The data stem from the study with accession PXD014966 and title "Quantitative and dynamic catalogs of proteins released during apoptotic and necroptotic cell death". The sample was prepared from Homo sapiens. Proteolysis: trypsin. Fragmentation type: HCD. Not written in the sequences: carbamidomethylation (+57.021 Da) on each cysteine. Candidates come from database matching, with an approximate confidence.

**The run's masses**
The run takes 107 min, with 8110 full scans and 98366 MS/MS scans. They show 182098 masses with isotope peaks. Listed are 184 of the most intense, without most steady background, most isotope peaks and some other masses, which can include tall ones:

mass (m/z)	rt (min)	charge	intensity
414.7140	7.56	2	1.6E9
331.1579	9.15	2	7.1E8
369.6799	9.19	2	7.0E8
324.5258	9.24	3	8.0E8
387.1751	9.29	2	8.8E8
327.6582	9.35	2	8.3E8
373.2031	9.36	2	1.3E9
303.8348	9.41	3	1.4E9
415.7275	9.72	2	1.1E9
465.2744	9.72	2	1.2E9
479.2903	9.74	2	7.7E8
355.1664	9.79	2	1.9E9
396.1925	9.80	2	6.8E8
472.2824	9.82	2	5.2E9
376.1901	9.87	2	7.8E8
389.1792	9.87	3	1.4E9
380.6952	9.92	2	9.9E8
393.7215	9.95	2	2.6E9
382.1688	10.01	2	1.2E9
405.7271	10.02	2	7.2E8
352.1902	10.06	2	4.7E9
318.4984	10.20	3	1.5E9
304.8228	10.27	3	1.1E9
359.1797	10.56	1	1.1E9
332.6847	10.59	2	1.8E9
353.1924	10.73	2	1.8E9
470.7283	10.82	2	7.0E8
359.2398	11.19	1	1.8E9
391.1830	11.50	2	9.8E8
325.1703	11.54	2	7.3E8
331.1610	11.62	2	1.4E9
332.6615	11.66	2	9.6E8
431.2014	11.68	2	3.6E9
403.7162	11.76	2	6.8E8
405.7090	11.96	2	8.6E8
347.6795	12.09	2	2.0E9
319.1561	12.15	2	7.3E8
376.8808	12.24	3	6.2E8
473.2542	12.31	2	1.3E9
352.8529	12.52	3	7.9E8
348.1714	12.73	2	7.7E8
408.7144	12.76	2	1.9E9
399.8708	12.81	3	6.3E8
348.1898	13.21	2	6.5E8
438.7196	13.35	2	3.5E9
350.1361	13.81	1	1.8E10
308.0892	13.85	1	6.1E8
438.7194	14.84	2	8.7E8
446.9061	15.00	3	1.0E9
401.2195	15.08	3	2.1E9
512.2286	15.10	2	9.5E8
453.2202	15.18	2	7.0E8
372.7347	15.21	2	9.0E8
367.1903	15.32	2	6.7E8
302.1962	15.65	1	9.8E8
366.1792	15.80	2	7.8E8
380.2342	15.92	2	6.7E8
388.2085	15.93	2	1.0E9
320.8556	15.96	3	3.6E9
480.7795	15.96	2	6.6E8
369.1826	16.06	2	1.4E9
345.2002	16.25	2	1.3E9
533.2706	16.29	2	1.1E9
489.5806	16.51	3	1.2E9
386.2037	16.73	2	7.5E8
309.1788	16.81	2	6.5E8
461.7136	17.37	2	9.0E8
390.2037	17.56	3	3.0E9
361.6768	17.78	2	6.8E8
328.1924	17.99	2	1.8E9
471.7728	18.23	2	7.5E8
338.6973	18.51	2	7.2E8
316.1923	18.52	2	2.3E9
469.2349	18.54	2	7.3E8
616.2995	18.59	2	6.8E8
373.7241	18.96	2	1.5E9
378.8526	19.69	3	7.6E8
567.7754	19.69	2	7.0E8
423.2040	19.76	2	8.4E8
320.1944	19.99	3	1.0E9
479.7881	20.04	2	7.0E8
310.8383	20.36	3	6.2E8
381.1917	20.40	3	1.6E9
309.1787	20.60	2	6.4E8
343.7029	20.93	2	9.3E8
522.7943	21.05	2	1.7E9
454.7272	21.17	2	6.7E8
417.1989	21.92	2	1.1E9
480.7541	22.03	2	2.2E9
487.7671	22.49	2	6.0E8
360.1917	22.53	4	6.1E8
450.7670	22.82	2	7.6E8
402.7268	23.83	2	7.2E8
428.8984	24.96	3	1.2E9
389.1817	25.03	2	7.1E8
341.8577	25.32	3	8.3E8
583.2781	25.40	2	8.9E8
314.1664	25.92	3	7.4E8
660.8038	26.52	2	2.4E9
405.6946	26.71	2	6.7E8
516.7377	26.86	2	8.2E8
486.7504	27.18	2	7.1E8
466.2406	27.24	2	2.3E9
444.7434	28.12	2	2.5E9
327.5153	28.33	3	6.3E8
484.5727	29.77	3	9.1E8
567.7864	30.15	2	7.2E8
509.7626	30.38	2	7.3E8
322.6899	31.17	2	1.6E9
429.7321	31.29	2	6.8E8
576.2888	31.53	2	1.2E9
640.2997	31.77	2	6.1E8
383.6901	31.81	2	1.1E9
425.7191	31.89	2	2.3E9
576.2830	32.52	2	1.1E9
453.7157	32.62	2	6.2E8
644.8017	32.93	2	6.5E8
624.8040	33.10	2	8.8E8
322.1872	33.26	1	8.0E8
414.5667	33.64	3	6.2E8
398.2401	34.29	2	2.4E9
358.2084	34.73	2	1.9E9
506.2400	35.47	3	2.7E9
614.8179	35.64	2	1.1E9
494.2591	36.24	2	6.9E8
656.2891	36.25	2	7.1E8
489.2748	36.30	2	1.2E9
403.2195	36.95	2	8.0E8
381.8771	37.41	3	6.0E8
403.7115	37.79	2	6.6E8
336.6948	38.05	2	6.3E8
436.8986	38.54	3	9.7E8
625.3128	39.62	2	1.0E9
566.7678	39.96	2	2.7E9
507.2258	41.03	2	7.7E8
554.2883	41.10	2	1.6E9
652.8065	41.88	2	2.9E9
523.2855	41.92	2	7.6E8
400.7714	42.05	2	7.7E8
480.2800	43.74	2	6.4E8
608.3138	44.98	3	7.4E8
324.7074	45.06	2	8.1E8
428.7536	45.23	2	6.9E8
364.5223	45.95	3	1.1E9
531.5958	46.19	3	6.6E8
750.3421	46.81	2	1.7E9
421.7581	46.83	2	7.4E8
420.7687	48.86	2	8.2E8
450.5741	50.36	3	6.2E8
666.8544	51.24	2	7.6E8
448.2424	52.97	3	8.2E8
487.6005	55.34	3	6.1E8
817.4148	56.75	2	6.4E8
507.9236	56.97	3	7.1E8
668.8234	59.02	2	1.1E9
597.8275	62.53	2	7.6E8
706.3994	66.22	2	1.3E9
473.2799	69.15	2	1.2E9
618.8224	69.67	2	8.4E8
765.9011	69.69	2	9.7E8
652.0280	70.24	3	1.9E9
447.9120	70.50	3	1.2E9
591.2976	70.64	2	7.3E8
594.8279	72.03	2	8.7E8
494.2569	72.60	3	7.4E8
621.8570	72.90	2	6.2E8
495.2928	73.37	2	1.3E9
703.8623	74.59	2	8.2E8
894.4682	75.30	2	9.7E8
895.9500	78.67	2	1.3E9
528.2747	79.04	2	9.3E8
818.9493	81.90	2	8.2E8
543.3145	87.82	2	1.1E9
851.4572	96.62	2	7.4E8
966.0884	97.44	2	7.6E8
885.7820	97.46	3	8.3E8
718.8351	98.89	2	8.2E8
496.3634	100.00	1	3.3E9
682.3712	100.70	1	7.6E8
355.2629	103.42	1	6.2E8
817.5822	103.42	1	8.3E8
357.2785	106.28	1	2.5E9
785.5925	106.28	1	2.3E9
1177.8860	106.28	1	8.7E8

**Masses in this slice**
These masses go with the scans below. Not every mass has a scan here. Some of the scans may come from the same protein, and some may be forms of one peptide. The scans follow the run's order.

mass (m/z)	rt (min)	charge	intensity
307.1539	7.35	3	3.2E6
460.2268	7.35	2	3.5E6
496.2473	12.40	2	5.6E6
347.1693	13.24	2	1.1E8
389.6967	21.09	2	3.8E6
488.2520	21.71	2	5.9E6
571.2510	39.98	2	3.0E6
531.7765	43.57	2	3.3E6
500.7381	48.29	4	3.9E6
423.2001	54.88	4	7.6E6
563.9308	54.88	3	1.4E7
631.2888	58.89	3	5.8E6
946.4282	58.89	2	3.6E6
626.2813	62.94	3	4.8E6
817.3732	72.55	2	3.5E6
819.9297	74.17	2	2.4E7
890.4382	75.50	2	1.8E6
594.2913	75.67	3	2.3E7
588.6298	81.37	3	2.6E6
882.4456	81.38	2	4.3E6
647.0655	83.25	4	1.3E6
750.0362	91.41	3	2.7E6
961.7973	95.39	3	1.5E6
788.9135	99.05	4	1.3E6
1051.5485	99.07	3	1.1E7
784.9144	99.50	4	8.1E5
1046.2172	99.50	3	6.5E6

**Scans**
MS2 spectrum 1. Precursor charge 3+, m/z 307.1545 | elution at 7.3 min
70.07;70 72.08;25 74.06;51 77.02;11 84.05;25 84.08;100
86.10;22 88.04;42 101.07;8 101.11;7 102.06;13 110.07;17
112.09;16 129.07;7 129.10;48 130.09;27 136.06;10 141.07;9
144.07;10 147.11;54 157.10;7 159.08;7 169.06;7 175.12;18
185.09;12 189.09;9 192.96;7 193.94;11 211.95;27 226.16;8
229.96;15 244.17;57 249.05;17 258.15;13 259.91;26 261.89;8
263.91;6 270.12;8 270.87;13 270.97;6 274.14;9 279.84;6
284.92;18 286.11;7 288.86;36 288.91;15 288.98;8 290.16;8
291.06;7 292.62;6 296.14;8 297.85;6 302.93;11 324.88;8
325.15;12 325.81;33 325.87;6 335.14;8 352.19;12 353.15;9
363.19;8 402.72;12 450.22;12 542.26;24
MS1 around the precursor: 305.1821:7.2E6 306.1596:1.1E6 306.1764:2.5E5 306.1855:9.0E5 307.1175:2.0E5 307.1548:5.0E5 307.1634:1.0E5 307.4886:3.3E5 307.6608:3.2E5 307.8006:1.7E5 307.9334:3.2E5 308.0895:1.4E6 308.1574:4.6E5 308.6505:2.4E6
Putative IDs: {"DTRPSSEK": "99%"}
Protein: Phosphoacetylglucosamine mutase (PGM3, O95394)
Peak labels: [(84.08, "Imm-K-NH3"), (70.07, "Imm-P"), (147.11, "y1"), (74.06, "y1 2+"), (129.10, "y1-H2O"), (88.04, "a1"), (130.09, "y1-NH3"), (84.05, "Imm-E-H2O"), (112.09, "Imm-R-NH3"), (102.06, "Imm-E"), (258.15, "y2-H2O"), (352.19, "y6 2+"), (402.72, "y7 2+"), (450.22, "y4"), (274.14, "y5 2+"), (189.09, "a2"), (363.19, "y3"), (101.11, "Imm-K")]

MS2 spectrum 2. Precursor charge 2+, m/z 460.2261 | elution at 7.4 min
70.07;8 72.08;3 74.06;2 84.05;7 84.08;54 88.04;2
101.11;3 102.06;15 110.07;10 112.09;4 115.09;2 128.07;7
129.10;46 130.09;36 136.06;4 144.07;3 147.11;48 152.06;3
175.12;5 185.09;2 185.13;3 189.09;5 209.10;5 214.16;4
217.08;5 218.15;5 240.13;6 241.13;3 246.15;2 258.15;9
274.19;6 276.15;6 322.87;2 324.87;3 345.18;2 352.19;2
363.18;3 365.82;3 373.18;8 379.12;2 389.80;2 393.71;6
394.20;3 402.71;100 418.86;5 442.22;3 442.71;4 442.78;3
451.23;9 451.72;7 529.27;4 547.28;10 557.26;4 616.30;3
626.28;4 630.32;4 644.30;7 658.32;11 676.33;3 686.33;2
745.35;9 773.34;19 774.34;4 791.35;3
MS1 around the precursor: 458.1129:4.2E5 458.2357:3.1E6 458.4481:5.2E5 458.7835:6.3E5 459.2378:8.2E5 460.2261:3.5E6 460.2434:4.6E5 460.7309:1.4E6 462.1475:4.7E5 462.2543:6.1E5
The same neutral mass as scan 1, at another charge and at about the same time. Recurring here: that scan's y1, y3, y6 2+ and y7 2+.
Putative IDs: {"DTRPSSEK": "98%"}
Protein: Phosphoacetylglucosamine mutase (PGM3, O95394)
Peak labels: [(402.71, "y7 2+"), (84.08, "Imm-K-NH3"), (147.11, "y1"), (129.10, "y1-H2O"), (130.09, "y1-NH3"), (773.34, "b7"), (102.06, "Imm-E"), (547.28, "y5"), (258.15, "y2-H2O"), (745.35, "a7"), (451.23, "p-H2O 2+"), (70.07, "Imm-P"), (373.18, "b3"), (644.30, "b6"), (84.05, "Imm-E-H2O"), (451.72, "p-NH3 2+"), (393.71, "y7-H2O 2+"), (276.15, "y2"), (217.08, "b2"), (189.09, "a2"), (557.26, "b5"), (529.27, "y5-H2O"), (112.09, "Imm-R-NH3"), (626.28, "b6-H2O"), (363.18, "y3"), (101.11, "Imm-K"), (394.20, "y7-NH3 2+"), (88.04, "a1"), (686.33, "y6-NH3"), (345.18, "y3-H2O"), (74.06, "Imm-T"), (185.09, "int. PS"), (352.19, "y6 2+")]

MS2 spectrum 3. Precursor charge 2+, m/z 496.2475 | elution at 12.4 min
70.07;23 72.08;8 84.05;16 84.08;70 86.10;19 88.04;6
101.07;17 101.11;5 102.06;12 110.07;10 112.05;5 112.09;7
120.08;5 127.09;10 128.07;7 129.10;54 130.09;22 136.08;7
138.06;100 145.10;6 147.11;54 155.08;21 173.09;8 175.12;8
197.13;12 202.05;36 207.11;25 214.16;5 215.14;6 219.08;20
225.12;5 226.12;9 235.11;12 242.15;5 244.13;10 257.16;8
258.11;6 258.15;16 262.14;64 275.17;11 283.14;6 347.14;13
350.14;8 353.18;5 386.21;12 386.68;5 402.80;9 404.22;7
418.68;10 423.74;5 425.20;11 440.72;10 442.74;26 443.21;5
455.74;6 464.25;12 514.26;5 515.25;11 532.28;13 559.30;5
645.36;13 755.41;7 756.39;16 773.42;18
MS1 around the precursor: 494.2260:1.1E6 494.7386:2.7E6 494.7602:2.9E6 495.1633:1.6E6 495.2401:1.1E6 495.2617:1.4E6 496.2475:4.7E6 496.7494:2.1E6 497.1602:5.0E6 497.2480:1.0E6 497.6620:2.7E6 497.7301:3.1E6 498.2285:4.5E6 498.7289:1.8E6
Putative IDs: {"AM(+15.99)QIQEQK": "99%"}
Protein: Structural maintenance of chromosomes protein 4 (SMC4, Q9NTJ3)
Peak labels: [(84.08, "Imm-K-NH3"), (129.10, "y1-H2O"), (147.11, "y1"), (130.09, "y1-NH3"), (155.08, "b2-CH4SO"), (219.08, "b2"), (86.10, "Imm-L/I"), (773.42, "y6"), (101.07, "Imm-Q"), (756.39, "y6-NH3"), (258.15, "y2-NH3"), (84.05, "Imm-E-H2O"), (645.36, "y5"), (347.14, "b3"), (532.28, "y4"), (102.06, "Imm-E"), (464.25, "p-CH4SO 2+"), (386.21, "y3-H2O"), (275.17, "y2"), (515.25, "y4-NH3"), (257.16, "y2-H2O"), (404.22, "y3"), (755.41, "y6-H2O"), (283.14, "b3-CH4SO"), (514.26, "y4-H2O"), (101.11, "Imm-K")]

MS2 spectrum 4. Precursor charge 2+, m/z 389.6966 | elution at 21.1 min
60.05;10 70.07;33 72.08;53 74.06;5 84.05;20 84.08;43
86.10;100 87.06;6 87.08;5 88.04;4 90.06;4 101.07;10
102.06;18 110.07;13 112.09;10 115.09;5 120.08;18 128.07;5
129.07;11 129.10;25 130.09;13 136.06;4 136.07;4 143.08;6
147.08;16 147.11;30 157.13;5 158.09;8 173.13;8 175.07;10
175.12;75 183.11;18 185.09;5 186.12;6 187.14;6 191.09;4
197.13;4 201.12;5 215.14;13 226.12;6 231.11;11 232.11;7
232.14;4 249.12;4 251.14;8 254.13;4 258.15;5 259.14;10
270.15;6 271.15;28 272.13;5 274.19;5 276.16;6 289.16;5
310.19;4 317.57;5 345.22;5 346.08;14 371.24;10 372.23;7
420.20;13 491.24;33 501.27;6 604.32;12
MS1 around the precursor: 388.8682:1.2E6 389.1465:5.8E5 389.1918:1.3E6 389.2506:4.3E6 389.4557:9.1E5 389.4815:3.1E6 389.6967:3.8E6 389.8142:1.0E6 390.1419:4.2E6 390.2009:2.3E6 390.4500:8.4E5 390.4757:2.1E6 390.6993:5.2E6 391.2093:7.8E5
Putative IDs: {"SSLAMNR": "99%"}
Protein: Structural maintenance of chromosomes protein 4 (SMC4, Q9NTJ3)
Peak labels: [(86.10, "Imm-L/I"), (175.12, "y1"), (491.24, "y4"), (271.15, "y2-H2O"), (147.08, "a2"), (420.20, "y3"), (604.32, "y5"), (112.09, "Imm-R-NH3"), (175.07, "b2"), (60.05, "a1"), (158.09, "y1-NH3"), (270.15, "b3-H2O"), (87.06, "Imm-N"), (289.16, "y2"), (272.13, "y2-NH3")]

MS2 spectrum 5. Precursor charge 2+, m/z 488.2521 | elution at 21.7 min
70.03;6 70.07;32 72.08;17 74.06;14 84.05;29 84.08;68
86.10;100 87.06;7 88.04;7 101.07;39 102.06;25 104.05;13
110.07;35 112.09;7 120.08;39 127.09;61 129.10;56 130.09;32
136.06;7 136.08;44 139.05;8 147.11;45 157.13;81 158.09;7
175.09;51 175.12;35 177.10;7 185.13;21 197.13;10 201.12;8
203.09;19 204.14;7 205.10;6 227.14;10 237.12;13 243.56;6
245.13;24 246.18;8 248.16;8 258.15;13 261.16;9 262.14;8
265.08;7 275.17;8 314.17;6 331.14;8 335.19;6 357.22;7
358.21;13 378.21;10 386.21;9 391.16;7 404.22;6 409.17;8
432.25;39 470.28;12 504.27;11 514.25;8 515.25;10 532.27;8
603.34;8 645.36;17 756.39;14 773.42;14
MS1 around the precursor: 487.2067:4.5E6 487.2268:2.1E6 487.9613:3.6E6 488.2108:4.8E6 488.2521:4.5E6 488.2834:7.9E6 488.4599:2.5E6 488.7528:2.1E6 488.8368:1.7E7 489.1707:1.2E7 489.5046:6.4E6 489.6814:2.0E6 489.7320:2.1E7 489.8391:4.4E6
Relative to scan 3, the neutral mass is about 15.99 Da lighter. Recurring here: scan 3's y1, y2, y3, y4, y5 and y6. Shifted by that mass: that scan's b2 to 203.09, b3 to 331.14.
Putative IDs: {"AMQIQEQK": "99%"}
Protein: Structural maintenance of chromosomes protein 4 (SMC4, Q9NTJ3)
Peak labels: [(86.10, "Imm-L/I"), (84.08, "Imm-K-NH3"), (129.10, "y1-H2O"), (175.09, "a2"), (147.11, "y1"), (101.07, "Imm-Q"), (130.09, "y1-NH3"), (84.05, "Imm-E-H2O"), (102.06, "Imm-E"), (203.09, "b2"), (645.36, "y5"), (756.39, "y6-NH3"), (773.42, "y6"), (258.15, "y2-NH3"), (104.05, "Imm-M"), (378.21, "y6-H2O 2+"), (515.25, "y4-NH3"), (532.27, "y4"), (275.17, "y2"), (331.14, "b3"), (404.22, "y3")]

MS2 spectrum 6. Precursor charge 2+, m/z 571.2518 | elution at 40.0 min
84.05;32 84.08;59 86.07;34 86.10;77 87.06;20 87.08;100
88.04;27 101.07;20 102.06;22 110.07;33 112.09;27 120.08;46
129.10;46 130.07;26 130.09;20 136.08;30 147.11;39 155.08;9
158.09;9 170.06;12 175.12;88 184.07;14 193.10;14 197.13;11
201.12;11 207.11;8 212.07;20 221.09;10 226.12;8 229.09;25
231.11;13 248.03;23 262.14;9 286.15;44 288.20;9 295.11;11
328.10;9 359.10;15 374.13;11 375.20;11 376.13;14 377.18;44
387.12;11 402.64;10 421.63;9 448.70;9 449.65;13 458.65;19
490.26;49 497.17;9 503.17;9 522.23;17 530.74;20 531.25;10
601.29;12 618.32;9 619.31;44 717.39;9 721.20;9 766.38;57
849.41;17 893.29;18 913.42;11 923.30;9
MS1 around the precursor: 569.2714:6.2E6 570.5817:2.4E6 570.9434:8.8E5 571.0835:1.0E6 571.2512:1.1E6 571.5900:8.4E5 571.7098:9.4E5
Putative IDs: {"NNM(+15.99)FEISDR": "99%"}
Protein: Structural maintenance of chromosomes protein 4 (SMC4, Q9NTJ3)
Peak labels: [(175.12, "y1"), (86.10, "Imm-L/I"), (766.38, "y6"), (490.26, "y4"), (120.08, "Imm-F"), (377.18, "y3"), (619.31, "y5"), (84.05, "Imm-E-H2O"), (88.04, "Imm-D"), (112.09, "Imm-R-NH3"), (229.09, "b2"), (102.06, "Imm-E"), (87.06, "a1"), (212.07, "b2-NH3"), (849.41, "y7-CH4SO"), (359.10, "b3-NH3"), (376.13, "b3"), (601.29, "y5-H2O"), (913.42, "y7"), (448.70, "y7-NH3 2+"), (158.09, "y1-NH3")]

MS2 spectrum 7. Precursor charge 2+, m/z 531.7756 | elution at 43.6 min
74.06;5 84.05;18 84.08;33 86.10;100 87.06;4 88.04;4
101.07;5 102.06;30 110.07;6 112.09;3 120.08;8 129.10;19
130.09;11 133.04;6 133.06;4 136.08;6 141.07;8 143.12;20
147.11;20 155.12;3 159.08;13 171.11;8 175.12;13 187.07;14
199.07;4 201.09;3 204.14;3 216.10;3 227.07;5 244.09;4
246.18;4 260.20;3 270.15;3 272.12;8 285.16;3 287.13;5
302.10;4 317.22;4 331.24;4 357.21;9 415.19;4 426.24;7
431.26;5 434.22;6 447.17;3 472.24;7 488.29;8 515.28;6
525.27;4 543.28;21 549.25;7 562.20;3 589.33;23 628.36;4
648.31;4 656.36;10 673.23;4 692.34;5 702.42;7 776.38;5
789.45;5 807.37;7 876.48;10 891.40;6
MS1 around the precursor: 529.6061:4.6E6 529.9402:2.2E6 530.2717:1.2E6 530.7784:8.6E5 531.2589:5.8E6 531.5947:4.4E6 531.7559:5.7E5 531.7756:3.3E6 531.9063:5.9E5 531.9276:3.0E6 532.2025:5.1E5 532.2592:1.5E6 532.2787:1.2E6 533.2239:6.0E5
Putative IDs: {"GESSLTALER": "99%"}
Protein: Cell division cycle-associated protein 2 (CDCA2, Q69YH5)
Peak labels: [(86.10, "Imm-L/I"), (102.06, "Imm-E"), (589.33, "y5"), (84.05, "Imm-E-H2O"), (187.07, "b2"), (159.08, "a2"), (175.12, "y1"), (876.48, "y8"), (488.29, "y4"), (702.42, "y6"), (287.13, "y2-NH3"), (789.45, "y7"), (74.06, "Imm-T"), (112.09, "Imm-R-NH3")]

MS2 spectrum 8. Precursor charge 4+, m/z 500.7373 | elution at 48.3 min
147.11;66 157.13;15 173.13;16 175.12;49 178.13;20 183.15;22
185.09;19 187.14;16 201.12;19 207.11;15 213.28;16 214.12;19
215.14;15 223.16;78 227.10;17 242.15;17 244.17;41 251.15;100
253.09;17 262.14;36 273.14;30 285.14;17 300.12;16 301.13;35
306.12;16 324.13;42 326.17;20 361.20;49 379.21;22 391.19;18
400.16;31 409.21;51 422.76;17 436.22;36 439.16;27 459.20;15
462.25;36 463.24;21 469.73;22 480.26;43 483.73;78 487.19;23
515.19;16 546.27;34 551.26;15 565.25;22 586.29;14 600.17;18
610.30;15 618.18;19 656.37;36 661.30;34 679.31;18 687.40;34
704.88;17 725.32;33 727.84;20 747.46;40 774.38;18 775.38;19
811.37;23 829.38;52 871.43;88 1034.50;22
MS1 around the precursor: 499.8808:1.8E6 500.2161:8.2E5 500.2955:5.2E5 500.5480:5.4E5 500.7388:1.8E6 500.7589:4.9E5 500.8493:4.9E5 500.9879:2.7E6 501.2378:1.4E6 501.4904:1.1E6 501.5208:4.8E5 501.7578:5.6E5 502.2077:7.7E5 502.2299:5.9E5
Putative IDs: {"HLQTYGEHYPLDHFDK": "99%"}
Protein: 2-oxoisovalerate dehydrogenase subunit alpha, mitochondrial (BCKDHA, P12694)
Peak labels: [(251.15, "b2"), (871.43, "y7"), (483.73, "b8 2+"), (223.16, "a2"), (147.11, "y1"), (829.38, "b7"), (409.21, "y3"), (361.20, "b3-H2O"), (480.26, "b4"), (324.13, "int. GEH"), (462.25, "b4-H2O"), (436.22, "y7 2+"), (262.14, "y2"), (301.13, "int. HY"), (661.30, "y5"), (546.27, "y4"), (725.32, "int. PLDHFD"), (400.16, "int. DHF"), (273.14, "int. HY-CO"), (811.37, "y13 2+"), (487.19, "int. YGEH"), (379.21, "b3"), (565.25, "b9 2+"), (1034.50, "y8"), (463.24, "b4-NH3"), (326.17, "int. PLD"), (727.84, "b12 2+"), (391.19, "y9 3+"), (774.38, "y6"), (679.31, "y11 2+"), (253.09, "int. DH"), (285.14, "int. HF"), (242.15, "int. LQ"), (515.19, "int. DHFD"), (306.12, "int. GEH-H2O"), (610.30, "int. PLDHF"), (586.29, "y9 2+")]

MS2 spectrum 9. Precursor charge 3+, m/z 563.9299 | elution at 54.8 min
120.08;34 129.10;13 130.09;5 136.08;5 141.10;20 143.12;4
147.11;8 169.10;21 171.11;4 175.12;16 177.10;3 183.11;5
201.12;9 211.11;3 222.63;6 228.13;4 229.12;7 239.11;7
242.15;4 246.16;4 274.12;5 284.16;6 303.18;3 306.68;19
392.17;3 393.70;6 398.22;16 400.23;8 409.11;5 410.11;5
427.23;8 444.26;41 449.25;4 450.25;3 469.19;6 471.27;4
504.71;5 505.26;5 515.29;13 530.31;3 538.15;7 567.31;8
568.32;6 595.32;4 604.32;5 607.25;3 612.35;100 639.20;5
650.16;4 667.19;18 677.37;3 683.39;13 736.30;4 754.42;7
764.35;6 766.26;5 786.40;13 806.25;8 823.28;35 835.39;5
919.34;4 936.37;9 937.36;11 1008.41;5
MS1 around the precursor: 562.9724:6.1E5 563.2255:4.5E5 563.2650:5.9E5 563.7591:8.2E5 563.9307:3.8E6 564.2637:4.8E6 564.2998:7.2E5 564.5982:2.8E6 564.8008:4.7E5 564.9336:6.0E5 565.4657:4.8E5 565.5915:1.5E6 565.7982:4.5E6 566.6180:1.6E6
Putative IDs: {"INQEEVGLAAPAPTAR with an iron(III) ion in place of three protons (+52.911 Da) (unlocalised)": "90%"}
Protein: Myeloid cell nuclear differentiation antigen (MNDA, P41218)
Peak labels: [(612.35, "y6"), (444.26, "y4"), (823.28, "b7"), (169.10, "int. AP"), (141.10, "int. AP-CO"), (306.68, "y6 2+"), (667.19, "b5"), (175.12, "y1"), (515.29, "y5"), (683.39, "y7"), (201.12, "int. EV-CO"), (936.37, "b8"), (427.23, "y4-NH3"), (806.25, "b7-NH3"), (754.42, "y8"), (229.12, "int. EV"), (538.15, "b4"), (222.63, "y4 2+"), (766.26, "b6"), (639.20, "a5"), (919.34, "b8-NH3"), (650.16, "b5-NH3"), (242.15, "int. GLA"), (246.16, "y2"), (171.11, "int. GL"), (143.12, "int. GL-CO"), (228.13, "b2"), (595.32, "y6-NH3"), (211.11, "b2-NH3")]

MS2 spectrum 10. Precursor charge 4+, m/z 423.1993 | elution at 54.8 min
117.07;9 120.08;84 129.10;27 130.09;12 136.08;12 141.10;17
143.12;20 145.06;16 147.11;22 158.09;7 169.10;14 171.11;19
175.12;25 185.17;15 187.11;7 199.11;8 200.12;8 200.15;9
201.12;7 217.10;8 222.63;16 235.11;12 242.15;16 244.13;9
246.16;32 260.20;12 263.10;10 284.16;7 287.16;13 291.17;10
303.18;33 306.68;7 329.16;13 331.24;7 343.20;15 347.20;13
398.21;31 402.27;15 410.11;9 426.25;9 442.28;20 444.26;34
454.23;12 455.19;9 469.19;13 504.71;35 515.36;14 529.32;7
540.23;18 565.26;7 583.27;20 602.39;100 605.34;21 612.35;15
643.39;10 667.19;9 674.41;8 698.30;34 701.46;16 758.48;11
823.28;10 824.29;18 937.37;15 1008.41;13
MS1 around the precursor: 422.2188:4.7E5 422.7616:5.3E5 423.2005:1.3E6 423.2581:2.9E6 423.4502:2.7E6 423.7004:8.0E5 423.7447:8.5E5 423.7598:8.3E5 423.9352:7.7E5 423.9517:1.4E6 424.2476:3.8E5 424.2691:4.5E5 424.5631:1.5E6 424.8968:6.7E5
Putative IDs: {"INQEEVGLAAPAPTAR with an iron(III) ion in place of three protons (+52.911 Da) (unlocalised)": "40%"}
Protein: Myeloid cell nuclear differentiation antigen (MNDA, P41218), if the peptide is right
Peak labels: [(444.26, "y4"), (246.16, "y2"), (175.12, "y1"), (222.63, "y4 2+"), (612.35, "y6"), (347.20, "y3"), (823.28, "b7"), (426.25, "y4-H2O"), (667.19, "b5"), (306.68, "y6 2+"), (158.09, "y1-NH3")]

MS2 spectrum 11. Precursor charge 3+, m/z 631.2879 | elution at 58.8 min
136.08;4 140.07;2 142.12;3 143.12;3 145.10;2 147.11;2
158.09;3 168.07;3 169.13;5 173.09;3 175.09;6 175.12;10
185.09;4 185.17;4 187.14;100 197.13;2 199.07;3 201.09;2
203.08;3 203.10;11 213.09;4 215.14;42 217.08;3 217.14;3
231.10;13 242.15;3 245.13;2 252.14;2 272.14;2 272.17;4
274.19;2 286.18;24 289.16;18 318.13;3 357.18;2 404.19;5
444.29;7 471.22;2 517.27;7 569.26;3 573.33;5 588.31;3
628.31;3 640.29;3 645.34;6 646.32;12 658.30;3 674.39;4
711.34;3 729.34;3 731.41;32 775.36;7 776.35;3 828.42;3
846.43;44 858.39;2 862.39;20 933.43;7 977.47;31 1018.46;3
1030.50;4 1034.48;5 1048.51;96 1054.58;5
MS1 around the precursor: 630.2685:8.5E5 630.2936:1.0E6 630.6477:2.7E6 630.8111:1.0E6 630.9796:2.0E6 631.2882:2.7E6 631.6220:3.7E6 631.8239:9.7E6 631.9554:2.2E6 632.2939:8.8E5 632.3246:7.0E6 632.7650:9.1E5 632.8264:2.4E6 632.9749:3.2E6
Putative IDs: {"TESPATAAETASEELDNR": "99%"}
Protein: Structural maintenance of chromosomes protein 4 (SMC4, Q9NTJ3)
Peak labels: [(862.39, "y7"), (289.16, "y2"), (231.10, "b2"), (646.32, "y5"), (203.10, "a2"), (175.12, "y1"), (933.43, "y8"), (775.36, "y6"), (517.27, "y4"), (1034.48, "y9"), (404.19, "y3"), (213.09, "b2-H2O"), (729.34, "b8"), (158.09, "y1-NH3"), (640.29, "b7-H2O"), (569.26, "b6-H2O"), (628.31, "y5-H2O"), (711.34, "b8-H2O"), (658.30, "b7"), (318.13, "b3"), (357.18, "int. SPAT"), (858.39, "b9"), (272.14, "y2-NH3")]

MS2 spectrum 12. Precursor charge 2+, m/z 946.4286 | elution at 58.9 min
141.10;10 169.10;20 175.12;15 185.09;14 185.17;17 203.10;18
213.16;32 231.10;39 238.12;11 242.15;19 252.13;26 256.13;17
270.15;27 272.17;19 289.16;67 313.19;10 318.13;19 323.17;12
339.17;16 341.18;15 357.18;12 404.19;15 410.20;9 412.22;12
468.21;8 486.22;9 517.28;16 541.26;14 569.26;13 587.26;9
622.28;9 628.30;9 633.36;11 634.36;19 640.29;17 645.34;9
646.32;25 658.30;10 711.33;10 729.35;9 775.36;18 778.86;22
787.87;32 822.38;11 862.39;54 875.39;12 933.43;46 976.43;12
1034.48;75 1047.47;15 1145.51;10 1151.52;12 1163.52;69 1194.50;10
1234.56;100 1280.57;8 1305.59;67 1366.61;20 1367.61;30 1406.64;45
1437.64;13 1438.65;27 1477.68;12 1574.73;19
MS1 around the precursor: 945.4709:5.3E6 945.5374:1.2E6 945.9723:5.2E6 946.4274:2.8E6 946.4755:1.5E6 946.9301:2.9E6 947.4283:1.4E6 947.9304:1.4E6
The same neutral mass as scan 11, at another charge and at about the same time. Shared peaks include scan 11's y2, y3, y4, y5, y6, y7, y8 and y9.
Putative IDs: {"TESPATAAETASEELDNR": "99%"}
Protein: Structural maintenance of chromosomes protein 4 (SMC4, Q9NTJ3)
Peak labels: [(1234.56, "y11"), (1034.48, "y9"), (1163.52, "y10"), (1305.59, "y12"), (289.16, "y2"), (862.39, "y7"), (933.43, "y8"), (1406.64, "y13"), (231.10, "b2"), (787.87, "y15 2+"), (270.15, "int. PAT"), (252.13, "int. PAT-H2O"), (646.32, "y5"), (778.86, "y15-H2O 2+"), (169.10, "int. PA"), (1574.73, "y15"), (318.13, "b3"), (775.36, "y6"), (203.10, "a2"), (640.29, "b7-H2O"), (256.13, "int. SPA"), (517.28, "y4"), (404.19, "y3"), (175.12, "y1"), (341.18, "int. PATA"), (185.09, "int. SP"), (541.26, "int. PATAAE"), (569.26, "b6-H2O"), (357.18, "int. SPAT"), (1477.68, "y14"), (822.38, "y16-H2O 2+"), (238.12, "int. SPA-H2O"), (1145.51, "y10-H2O"), (658.30, "b7"), (711.33, "b8-H2O"), (141.10, "int. PA-CO"), (587.26, "b6"), (729.35, "b8"), (486.22, "b5"), (468.21, "b5-H2O")]

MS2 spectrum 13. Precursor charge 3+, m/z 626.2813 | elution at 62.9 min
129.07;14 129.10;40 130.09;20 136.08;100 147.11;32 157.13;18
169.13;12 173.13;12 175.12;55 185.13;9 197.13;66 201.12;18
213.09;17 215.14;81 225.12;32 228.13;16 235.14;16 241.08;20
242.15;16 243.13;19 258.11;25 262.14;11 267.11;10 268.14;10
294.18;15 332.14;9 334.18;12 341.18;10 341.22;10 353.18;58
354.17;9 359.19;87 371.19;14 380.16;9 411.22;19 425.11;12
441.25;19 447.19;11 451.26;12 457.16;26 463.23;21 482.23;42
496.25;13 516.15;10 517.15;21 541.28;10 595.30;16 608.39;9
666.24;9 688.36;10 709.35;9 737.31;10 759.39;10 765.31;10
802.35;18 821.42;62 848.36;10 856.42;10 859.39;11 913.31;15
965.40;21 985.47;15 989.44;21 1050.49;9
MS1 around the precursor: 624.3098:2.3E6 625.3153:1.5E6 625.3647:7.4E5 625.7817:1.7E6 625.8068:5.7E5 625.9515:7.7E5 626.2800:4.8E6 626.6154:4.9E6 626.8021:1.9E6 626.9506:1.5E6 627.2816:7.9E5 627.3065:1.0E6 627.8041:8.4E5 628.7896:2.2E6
Putative IDs: {"ELQELVQYPVEHPDK, carrying an iron(III) ion in place of three protons (+52.911 Da) at an undetermined site": "90%"}
Protein: Transitional endoplasmic reticulum ATPase (VCP, P55072)
Peak labels: [(136.08, "Imm-Y"), (359.19, "y3"), (215.14, "a2"), (197.13, "int. PV"), (821.42, "y7"), (353.18, "b3-H2O"), (129.10, "y1-H2O"), (147.11, "y1"), (225.12, "b2-H2O"), (130.09, "y1-NH3"), (411.22, "y7 2+"), (243.13, "b2"), (213.09, "int. PD"), (228.13, "int. VQ"), (242.15, "int. LQ"), (371.19, "b3"), (496.25, "y4"), (169.13, "int. PV-CO"), (262.14, "y2"), (737.31, "a6"), (267.11, "int. EH"), (765.31, "b6"), (341.18, "y3-H2O"), (341.22, "int. LVQ"), (354.17, "b3-NH3"), (666.24, "b5")]

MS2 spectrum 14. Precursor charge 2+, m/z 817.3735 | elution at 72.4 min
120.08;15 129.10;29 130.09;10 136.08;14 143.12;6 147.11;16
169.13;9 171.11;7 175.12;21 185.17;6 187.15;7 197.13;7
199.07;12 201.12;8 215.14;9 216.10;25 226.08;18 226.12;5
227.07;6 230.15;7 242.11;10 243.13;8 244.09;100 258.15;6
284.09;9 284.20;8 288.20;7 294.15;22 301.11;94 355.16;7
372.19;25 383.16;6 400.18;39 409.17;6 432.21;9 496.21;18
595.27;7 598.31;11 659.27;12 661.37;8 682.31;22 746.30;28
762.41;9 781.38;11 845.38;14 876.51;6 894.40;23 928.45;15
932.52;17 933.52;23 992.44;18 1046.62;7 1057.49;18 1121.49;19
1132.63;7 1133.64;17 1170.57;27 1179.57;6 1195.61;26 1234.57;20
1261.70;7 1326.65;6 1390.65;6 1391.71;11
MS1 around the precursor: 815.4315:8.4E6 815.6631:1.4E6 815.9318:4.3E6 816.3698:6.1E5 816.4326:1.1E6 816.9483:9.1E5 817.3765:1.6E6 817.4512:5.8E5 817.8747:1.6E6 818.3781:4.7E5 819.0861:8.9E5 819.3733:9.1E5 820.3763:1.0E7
Putative IDs: {"NEGVIEFVSYSDM(+15.99)K": "99%"}
Protein: Serine/arginine-rich splicing factor 4 (SRSF4, Q08170)
Peak labels: [(244.09, "b2"), (301.11, "b3"), (400.18, "b4"), (129.10, "y1-H2O"), (746.30, "y6"), (1170.57, "y10-CH4SO"), (216.10, "a2"), (372.19, "a4"), (682.31, "y6-CH4SO"), (294.15, "y2"), (1234.57, "y10"), (1121.49, "y9"), (496.21, "y4"), (1057.49, "y9-CH4SO"), (226.08, "b2-H2O"), (992.44, "y8"), (147.11, "y1"), (120.08, "Imm-F"), (928.45, "y8-CH4SO"), (136.08, "Imm-Y"), (845.38, "y7"), (659.27, "y5"), (781.38, "y7-CH4SO"), (130.09, "y1-NH3"), (432.21, "y4-CH4SO"), (284.09, "b3-NH3"), (215.14, "int. IE-CO"), (243.13, "int. IE"), (595.27, "y5-CH4SO"), (230.15, "y2-CH4SO"), (1390.65, "y12"), (383.16, "b4-NH3"), (1326.65, "y12-CH4SO"), (227.07, "b2-NH3")]

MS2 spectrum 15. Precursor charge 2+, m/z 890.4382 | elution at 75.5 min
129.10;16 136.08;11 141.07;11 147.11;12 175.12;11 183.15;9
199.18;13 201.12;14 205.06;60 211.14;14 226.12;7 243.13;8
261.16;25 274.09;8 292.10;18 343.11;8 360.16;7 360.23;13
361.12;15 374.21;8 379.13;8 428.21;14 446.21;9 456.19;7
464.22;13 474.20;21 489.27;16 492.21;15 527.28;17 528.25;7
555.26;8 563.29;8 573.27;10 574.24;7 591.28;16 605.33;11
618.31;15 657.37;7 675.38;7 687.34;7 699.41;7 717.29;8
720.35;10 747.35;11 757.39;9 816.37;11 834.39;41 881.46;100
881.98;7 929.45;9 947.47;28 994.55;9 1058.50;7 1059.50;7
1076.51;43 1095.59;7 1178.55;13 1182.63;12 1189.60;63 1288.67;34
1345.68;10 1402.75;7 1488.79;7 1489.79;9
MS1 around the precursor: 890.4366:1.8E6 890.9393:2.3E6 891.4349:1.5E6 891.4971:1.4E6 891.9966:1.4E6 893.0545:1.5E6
Putative IDs: {"M(+15.99)GSSLVIEISEEEVNK": "99%"}
Protein: Structural maintenance of chromosomes protein 4 (SMC4, Q9NTJ3)
Peak labels: [(1189.60, "y10"), (205.06, "b2"), (1076.51, "y9"), (834.39, "y7"), (1288.67, "y11"), (947.47, "y8"), (261.16, "y2"), (474.20, "b5-H2O"), (292.10, "b3"), (527.28, "b6-CH4SO"), (129.10, "y1-H2O"), (489.27, "y4"), (591.28, "b6"), (492.21, "b5"), (361.12, "b4-H2O"), (618.31, "y5"), (201.12, "int. SL"), (428.21, "b5-CH4SO"), (464.22, "a5"), (360.23, "y3"), (147.11, "y1"), (747.35, "y6"), (816.37, "y7-H2O"), (141.07, "b2-CH4SO"), (573.27, "b6-H2O"), (929.45, "y8-H2O"), (1489.79, "y13 isotope"), (243.13, "int. IE"), (563.29, "a6"), (274.09, "b3-H2O"), (379.13, "b4"), (1059.50, "y9-H2O isotope"), (1058.50, "y9-H2O"), (1488.79, "y13")]

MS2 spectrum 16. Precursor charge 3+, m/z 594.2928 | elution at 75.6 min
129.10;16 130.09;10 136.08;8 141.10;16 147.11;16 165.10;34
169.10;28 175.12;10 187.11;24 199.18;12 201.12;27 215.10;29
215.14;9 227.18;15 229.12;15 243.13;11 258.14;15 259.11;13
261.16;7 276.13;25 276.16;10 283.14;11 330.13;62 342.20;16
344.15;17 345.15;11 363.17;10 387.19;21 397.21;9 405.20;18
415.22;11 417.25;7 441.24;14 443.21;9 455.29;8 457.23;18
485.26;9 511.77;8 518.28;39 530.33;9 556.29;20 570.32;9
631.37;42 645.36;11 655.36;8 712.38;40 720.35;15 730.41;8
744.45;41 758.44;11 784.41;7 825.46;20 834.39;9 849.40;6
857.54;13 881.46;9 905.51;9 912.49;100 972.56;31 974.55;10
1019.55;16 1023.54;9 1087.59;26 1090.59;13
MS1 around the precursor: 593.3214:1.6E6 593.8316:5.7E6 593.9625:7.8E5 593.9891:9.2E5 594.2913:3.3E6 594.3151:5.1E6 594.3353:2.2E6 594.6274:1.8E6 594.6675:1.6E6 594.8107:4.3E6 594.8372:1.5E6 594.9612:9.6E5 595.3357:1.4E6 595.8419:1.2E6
Putative IDs: {"M(+15.99)GSSLVIEISEEEVNK as its M+1 isotope": "35%", "IFIMKCSQCHTVEK": "15%"}
Protein: Structural maintenance of chromosomes protein 4 (SMC4, Q9NTJ3), if the peptide is right
Peak labels, taking the likeliest candidate: [(129.10, "y1-H2O"), (147.11, "y1"), (130.09, "y1-NH3"), (834.39, "y7"), (261.16, "y2")]

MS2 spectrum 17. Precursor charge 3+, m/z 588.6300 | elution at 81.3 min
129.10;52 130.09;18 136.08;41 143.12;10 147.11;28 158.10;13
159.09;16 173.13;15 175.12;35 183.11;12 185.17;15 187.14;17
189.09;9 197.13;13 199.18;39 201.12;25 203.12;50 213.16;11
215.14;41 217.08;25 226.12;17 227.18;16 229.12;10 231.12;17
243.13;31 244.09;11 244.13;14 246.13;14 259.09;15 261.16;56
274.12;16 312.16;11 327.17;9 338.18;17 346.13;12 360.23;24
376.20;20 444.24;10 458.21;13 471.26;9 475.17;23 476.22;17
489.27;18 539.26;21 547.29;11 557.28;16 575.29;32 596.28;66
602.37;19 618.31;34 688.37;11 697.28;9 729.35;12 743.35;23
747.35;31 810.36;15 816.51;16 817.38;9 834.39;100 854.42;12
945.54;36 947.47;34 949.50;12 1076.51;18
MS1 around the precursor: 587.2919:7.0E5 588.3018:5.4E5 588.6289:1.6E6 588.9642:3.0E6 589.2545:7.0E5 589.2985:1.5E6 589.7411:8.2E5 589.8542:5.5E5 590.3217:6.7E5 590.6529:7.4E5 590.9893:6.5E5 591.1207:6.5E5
Against scan 15, this peptide measures about 15.99 Da lighter. The peaks in common include that scan's y2, y3, y4, y5, y6, y7, y8 and y9. Shifted by that mass: scan 15's b6 to 575.29.
Putative IDs: {"MGSSLVIEISEEEVNK": "99%"}
Protein: Structural maintenance of chromosomes protein 4 (SMC4, Q9NTJ3)
Peak labels: [(834.39, "y7"), (261.16, "y2"), (129.10, "y1-H2O"), (618.31, "y5"), (947.47, "y8"), (575.29, "b6"), (747.35, "y6"), (147.11, "y1"), (360.23, "y3"), (475.17, "int. SEEE"), (489.27, "y4"), (130.09, "y1-NH3"), (1076.51, "y9"), (557.28, "b6-H2O"), (244.13, "y2-NH3"), (458.21, "b5-H2O"), (729.35, "y6-H2O"), (346.13, "int. SEE"), (547.29, "a6"), (688.37, "b7"), (471.26, "y4-H2O")]

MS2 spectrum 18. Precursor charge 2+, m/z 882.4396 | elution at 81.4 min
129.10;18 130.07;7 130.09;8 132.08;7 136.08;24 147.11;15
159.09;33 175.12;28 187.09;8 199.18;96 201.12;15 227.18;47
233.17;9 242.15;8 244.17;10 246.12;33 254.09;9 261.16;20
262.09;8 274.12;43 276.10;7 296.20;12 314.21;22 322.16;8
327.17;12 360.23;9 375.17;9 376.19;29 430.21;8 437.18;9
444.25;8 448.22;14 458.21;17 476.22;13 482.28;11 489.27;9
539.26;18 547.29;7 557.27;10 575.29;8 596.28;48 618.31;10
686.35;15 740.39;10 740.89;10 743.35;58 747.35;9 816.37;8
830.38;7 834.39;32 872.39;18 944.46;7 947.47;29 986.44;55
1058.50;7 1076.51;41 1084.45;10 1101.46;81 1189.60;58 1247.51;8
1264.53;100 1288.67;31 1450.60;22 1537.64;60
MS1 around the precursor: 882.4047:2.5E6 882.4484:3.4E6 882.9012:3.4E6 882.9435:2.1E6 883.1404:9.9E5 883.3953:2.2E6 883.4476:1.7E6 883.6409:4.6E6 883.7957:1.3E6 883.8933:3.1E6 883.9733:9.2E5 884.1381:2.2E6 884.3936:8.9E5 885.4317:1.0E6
Same neutral mass as scan 17, in a different charge state and at about the same time. Shared peaks include scan 17's y2, y3, y4, y5, y6, y7, y8 and y9.
Putative IDs: {"MGSSLVIEISEEEVNK": "99%"}
Protein: Structural maintenance of chromosomes protein 4 (SMC4, Q9NTJ3)
Peak labels: [(1189.60, "y10"), (1076.51, "y9"), (834.39, "y7"), (1288.67, "y11"), (947.47, "y8"), (261.16, "y2"), (129.10, "y1-H2O"), (458.21, "b5-H2O"), (147.11, "y1"), (448.22, "a5"), (476.22, "b5"), (618.31, "y5"), (747.35, "y6"), (489.27, "y4"), (360.23, "y3"), (130.09, "y1-NH3"), (575.29, "b6"), (276.10, "b3"), (1058.50, "y9-H2O"), (547.29, "a6")]
Apparently also in the isolation window: LISWYDNEFGYSNR (2+, m/z 882.40): y1 175.12, b2 227.18, b3 314.21, y3 376.19, y4 539.26, y5 596.28, y6 743.35, y7 872.39, y8 986.44, y9 1101.46, y10 1264.53, y11 1450.60, y12 1537.64

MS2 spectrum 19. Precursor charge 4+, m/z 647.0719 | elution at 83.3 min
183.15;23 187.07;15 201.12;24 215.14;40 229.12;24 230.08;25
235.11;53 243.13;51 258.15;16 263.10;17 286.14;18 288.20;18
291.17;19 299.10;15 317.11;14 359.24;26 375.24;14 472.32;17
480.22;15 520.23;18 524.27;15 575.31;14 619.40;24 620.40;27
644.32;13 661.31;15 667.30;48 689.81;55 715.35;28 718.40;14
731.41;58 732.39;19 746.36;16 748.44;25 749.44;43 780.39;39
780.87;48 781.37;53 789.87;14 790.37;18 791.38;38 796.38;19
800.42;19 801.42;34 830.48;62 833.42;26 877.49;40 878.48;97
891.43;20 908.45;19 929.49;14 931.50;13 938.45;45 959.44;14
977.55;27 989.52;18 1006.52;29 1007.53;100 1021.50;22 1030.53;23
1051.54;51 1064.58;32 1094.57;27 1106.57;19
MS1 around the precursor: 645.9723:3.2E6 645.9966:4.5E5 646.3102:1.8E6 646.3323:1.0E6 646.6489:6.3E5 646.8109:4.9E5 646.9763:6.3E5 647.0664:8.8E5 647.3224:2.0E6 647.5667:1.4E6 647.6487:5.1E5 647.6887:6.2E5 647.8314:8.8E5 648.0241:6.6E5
Putative IDs: {"LREMEHYFSQGLSVQLFNDGSK": "90%"}
Protein: Phosphoacetylglucosamine mutase (PGM3, O95394)
Peak labels: [(1007.53, "y9"), (689.81, "b11 2+"), (781.37, "b13-H2O 2+ isotope"), (667.30, "y6"), (780.87, "b13-H2O 2+"), (780.39, "y7"), (891.43, "y8-NH3"), (291.17, "y3"), (796.38, "b6"), (908.45, "y8"), (790.37, "b13 2+ isotope"), (520.23, "y5"), (746.36, "b12 2+"), (258.15, "int. GLS"), (661.31, "b10 2+"), (480.22, "b7 2+"), (789.87, "b13 2+"), (959.44, "b7")]
Apparently also in the isolation window: ADVEEEFLALR (2+, m/z 646.33): b2 187.07, b3 286.14, y2 288.20, y3 359.24, y4 472.32, y8 1006.52

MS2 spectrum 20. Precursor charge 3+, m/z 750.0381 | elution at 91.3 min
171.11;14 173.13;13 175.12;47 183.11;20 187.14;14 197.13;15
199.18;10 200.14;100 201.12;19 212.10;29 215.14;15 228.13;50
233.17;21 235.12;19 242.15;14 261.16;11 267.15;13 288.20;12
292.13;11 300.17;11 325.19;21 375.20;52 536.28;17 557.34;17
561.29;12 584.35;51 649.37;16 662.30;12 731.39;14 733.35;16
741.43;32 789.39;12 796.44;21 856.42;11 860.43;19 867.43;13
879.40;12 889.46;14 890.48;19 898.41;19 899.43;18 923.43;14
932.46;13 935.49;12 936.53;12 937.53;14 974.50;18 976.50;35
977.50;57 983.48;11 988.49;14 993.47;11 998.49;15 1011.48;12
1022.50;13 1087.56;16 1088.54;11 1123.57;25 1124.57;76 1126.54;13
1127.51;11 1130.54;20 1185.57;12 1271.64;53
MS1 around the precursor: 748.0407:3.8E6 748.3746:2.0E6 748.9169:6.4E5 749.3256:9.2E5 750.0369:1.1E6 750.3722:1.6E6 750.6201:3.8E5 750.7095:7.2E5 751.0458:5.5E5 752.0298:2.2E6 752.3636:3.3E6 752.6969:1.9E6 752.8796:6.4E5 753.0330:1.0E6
Putative IDs: {"PNPNLLFSDVYQEM(+15.99)PAQLR": "99%"}
Protein: 2-oxoisovalerate dehydrogenase subunit alpha, mitochondrial (BCKDHA, P12694)
Peak labels: [(584.35, "y5"), (175.12, "y1"), (212.10, "b2"), (796.44, "b7"), (860.43, "y7"), (536.28, "b5"), (649.37, "b6"), (998.49, "b9"), (731.39, "y6"), (988.49, "y8"), (288.20, "y2"), (292.13, "b3-NH3")]

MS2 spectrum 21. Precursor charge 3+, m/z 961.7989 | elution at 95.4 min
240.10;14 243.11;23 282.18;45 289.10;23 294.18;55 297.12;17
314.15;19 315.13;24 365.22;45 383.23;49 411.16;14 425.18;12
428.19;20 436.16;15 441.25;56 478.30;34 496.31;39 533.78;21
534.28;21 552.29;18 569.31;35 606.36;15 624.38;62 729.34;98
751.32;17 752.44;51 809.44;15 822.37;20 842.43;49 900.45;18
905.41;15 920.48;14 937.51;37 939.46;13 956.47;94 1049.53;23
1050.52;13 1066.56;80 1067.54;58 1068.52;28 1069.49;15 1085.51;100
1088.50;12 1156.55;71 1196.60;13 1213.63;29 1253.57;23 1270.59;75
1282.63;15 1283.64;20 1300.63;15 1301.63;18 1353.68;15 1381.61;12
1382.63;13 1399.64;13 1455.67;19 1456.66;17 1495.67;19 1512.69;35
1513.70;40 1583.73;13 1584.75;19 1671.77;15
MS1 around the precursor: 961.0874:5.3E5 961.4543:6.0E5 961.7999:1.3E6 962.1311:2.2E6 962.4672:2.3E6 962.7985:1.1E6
Putative IDs: {"PALTLQQGQEFSAGGQNAENLCQFFK": "99%"}
Protein: Cell division cycle-associated protein 2 (CDCA2, Q69YH5)
Peak labels: [(1085.51, "y8"), (729.34, "y5"), (956.47, "y7"), (1066.56, "b10"), (1270.59, "y10"), (1156.55, "y9"), (624.38, "b6"), (441.25, "y3"), (294.18, "y2"), (752.44, "b7"), (383.23, "b4"), (842.43, "y6"), (365.22, "b4-H2O"), (282.18, "b3"), (1513.70, "y13 isotope"), (496.31, "b5"), (937.51, "b9"), (1512.69, "y13"), (569.31, "y4"), (478.30, "b5-H2O"), (1213.63, "b11"), (315.13, "int. GQE"), (243.11, "int. QN"), (289.10, "int. CQ"), (1049.53, "b10-NH3"), (1253.57, "y10-NH3"), (1283.64, "b12-NH3"), (1455.67, "y12"), (314.15, "int. QQG"), (1495.67, "y13-NH3"), (552.29, "y4-NH3"), (297.12, "int. GQE-H2O"), (1353.68, "b13-H2O"), (606.36, "b6-H2O"), (436.16, "int. CQF"), (920.48, "b9-NH3"), (1583.73, "y14"), (1196.60, "b11-NH3"), (1381.61, "y11-NH3")]

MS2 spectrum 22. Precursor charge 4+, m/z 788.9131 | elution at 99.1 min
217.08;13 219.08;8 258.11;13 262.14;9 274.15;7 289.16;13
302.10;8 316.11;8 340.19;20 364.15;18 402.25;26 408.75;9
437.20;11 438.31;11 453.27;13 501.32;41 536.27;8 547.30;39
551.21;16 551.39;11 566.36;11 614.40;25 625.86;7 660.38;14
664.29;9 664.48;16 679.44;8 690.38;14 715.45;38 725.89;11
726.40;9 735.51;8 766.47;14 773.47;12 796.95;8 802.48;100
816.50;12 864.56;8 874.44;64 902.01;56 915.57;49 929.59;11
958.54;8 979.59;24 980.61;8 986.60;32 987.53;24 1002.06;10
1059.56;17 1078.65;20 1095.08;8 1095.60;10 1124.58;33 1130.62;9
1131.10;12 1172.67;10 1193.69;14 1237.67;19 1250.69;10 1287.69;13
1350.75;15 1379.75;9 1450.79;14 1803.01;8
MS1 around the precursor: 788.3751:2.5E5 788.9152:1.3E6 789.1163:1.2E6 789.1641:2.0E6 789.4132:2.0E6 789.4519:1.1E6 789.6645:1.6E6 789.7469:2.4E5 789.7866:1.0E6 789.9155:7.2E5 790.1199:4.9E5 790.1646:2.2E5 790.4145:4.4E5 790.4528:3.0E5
Putative IDs: {"GISEFIVM(+15.99)AADAEPLEIILHLPLLCEDK": "99%"}
Protein: NHP2-like protein 1 (SNU13, P55769)
Peak labels: [(874.44, "y7"), (902.01, "y15 2+"), (1124.58, "y9"), (987.53, "y8"), (340.19, "int. EPL"), (1237.67, "y10"), (364.15, "int. SEF"), (1059.56, "y18 2+"), (551.21, "y4"), (1350.75, "y11"), (258.11, "int. AAD"), (453.27, "int. PLEI"), (1131.10, "b21-H2O 2+"), (566.36, "int. PLEII"), (1002.06, "y17 2+"), (262.14, "y2"), (664.29, "y5"), (316.11, "int. DAE"), (1095.08, "y19 2+"), (796.95, "y13 2+"), (1803.01, "y15"), (679.44, "int. PLEIIL")]
Apparently also in the isolation window: KPLVIIAEDVDGEALSTLVLNR (3+, m/z 789.12): y2 289.16, y3 402.25, b4 438.31, y4 501.32, b5 551.39, y5 614.40, b6 664.48, y6 715.45, b7 735.51, y7 802.48, b8 864.56, y8 915.57, b9 979.59, y9 986.60, b10 1078.65, y11 1172.67, b11 1193.69, y12 1287.69, b13 1379.75, b14 1450.79

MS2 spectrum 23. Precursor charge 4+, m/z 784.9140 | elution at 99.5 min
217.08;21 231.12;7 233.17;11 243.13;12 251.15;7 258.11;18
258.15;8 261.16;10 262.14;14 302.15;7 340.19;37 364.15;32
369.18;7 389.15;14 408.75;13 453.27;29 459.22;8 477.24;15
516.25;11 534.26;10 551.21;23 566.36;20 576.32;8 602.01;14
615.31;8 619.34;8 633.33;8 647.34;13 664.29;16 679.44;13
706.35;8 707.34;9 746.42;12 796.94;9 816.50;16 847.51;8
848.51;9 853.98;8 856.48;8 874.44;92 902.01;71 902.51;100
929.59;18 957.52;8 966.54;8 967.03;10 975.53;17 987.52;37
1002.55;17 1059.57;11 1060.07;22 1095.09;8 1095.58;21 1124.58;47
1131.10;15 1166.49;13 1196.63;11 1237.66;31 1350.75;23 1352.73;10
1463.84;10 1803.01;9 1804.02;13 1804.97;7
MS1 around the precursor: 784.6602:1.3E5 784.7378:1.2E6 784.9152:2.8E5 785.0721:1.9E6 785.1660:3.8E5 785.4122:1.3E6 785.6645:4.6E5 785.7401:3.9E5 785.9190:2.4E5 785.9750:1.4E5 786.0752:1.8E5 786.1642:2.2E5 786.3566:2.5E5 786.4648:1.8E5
Compared with scan 22, this peptide measures about 16.00 Da lighter. Shared peaks include that scan's y9, y10, y11, y13 2+, y15, y15 2+, y18 2+ and y19 2+.
Putative IDs: {"GISEFIVMAADAEPLEIILHLPLLCEDK": "99%"}
Protein: NHP2-like protein 1 (SNU13, P55769)
Peak labels: [(902.51, "y15 2+ isotope"), (874.44, "y7"), (902.01, "y15 2+"), (1124.58, "y9"), (987.52, "y8"), (340.19, "int. EPL"), (364.15, "int. SEF"), (1237.66, "y10"), (453.27, "int. PLEI"), (1350.75, "y11"), (551.21, "y4"), (1060.07, "y18 2+ isotope"), (217.08, "int. SE"), (566.36, "int. PLEII"), (258.11, "int. AAD"), (664.29, "y5"), (477.24, "int. ISEF"), (262.14, "y2"), (389.15, "int. MAAD"), (1804.02, "y15 isotope"), (679.44, "int. PLEIIL"), (647.34, "b6"), (746.42, "b7"), (243.13, "int. LE"), (516.25, "b5-H2O"), (233.17, "int. FI-CO"), (1059.57, "y18 2+"), (534.26, "b5"), (261.16, "int. FI"), (1463.84, "y12"), (796.94, "y13 2+"), (1803.01, "y15"), (966.54, "y16 2+"), (258.15, "b3"), (619.34, "y10 2+"), (957.52, "y16-H2O 2+"), (1095.09, "y19 2+"), (251.15, "int. LH"), (231.12, "int. VM"), (302.15, "int. VMA"), (369.18, "b4-H2O")]

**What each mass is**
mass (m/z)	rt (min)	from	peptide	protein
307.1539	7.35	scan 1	DTRPSSEK	PGM3
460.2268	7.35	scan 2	DTRPSSEK	PGM3
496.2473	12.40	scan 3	AM(+15.99)QIQEQK	SMC4
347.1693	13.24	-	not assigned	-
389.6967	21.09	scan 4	SSLAMNR	SMC4
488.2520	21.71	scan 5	AMQIQEQK	SMC4
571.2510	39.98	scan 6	NNM(+15.99)FEISDR	SMC4
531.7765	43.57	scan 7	GESSLTALER	CDCA2
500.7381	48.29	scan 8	HLQTYGEHYPLDHFDK	BCKDHA
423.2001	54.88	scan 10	INQEEVGLAAPAPTAR, carrying an iron(III) ion in place of three protons (+52.911 Da) at an undetermined site (only a guess)	MNDA, if the peptide is right
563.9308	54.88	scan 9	INQEEVGLAAPAPTAR plus an iron(III) ion in place of three protons (+52.911 Da), site not determined	MNDA
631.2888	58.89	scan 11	TESPATAAETASEELDNR	SMC4
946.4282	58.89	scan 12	TESPATAAETASEELDNR	SMC4
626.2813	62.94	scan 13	ELQELVQYPVEHPDK plus an iron(III) ion in place of three protons (+52.911 Da), site not determined	VCP
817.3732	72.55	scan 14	NEGVIEFVSYSDM(+15.99)K	SRSF4
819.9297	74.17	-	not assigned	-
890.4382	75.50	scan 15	M(+15.99)GSSLVIEISEEEVNK	SMC4
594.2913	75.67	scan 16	M(+15.99)GSSLVIEISEEEVNK as its M+1 isotope (only a guess)	SMC4, if the peptide is right
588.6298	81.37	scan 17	MGSSLVIEISEEEVNK	SMC4
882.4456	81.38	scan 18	MGSSLVIEISEEEVNK	SMC4
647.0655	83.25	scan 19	LREMEHYFSQGLSVQLFNDGSK	PGM3
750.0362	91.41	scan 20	PNPNLLFSDVYQEM(+15.99)PAQLR	BCKDHA
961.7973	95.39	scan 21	PALTLQQGQEFSAGGQNAENLCQFFK	CDCA2
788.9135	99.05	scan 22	GISEFIVM(+15.99)AADAEPLEIILHLPLLCEDK	SNU13
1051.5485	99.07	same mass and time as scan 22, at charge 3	GISEFIVM(+15.99)AADAEPLEIILHLPLLCEDK	SNU13
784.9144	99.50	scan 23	GISEFIVMAADAEPLEIILHLPLLCEDK	SNU13
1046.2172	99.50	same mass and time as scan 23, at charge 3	GISEFIVMAADAEPLEIILHLPLLCEDK	SNU13

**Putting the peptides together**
- Scans 1, 2 and 19: 2 peptides of Phosphoacetylglucosamine mutase (PGM3, O95394). These scans cover residues 128-135 and 221-242 of its 542 residues.
- Scans 3, 4, 5, 6, 11, 12, 15, 17 and 18: 5 peptides of Structural maintenance of chromosomes protein 4 (SMC4, Q9NTJ3). These scans cover residues 39-56, 588-594, 763-778, 790-797 and 1253-1261 of its 1288 residues. Scan 16 may belong here too.
- Scans 7 and 21: 2 peptides of Cell division cycle-associated protein 2 (CDCA2, Q69YH5). These scans cover residues 729-754 and 1005-1014 of its 1023 residues.
- Scans 8 and 20: 2 peptides of 2-oxoisovalerate dehydrogenase subunit alpha, mitochondrial (BCKDHA, P12694). These scans cover residues 403-421 and 430-445 of its 445 residues.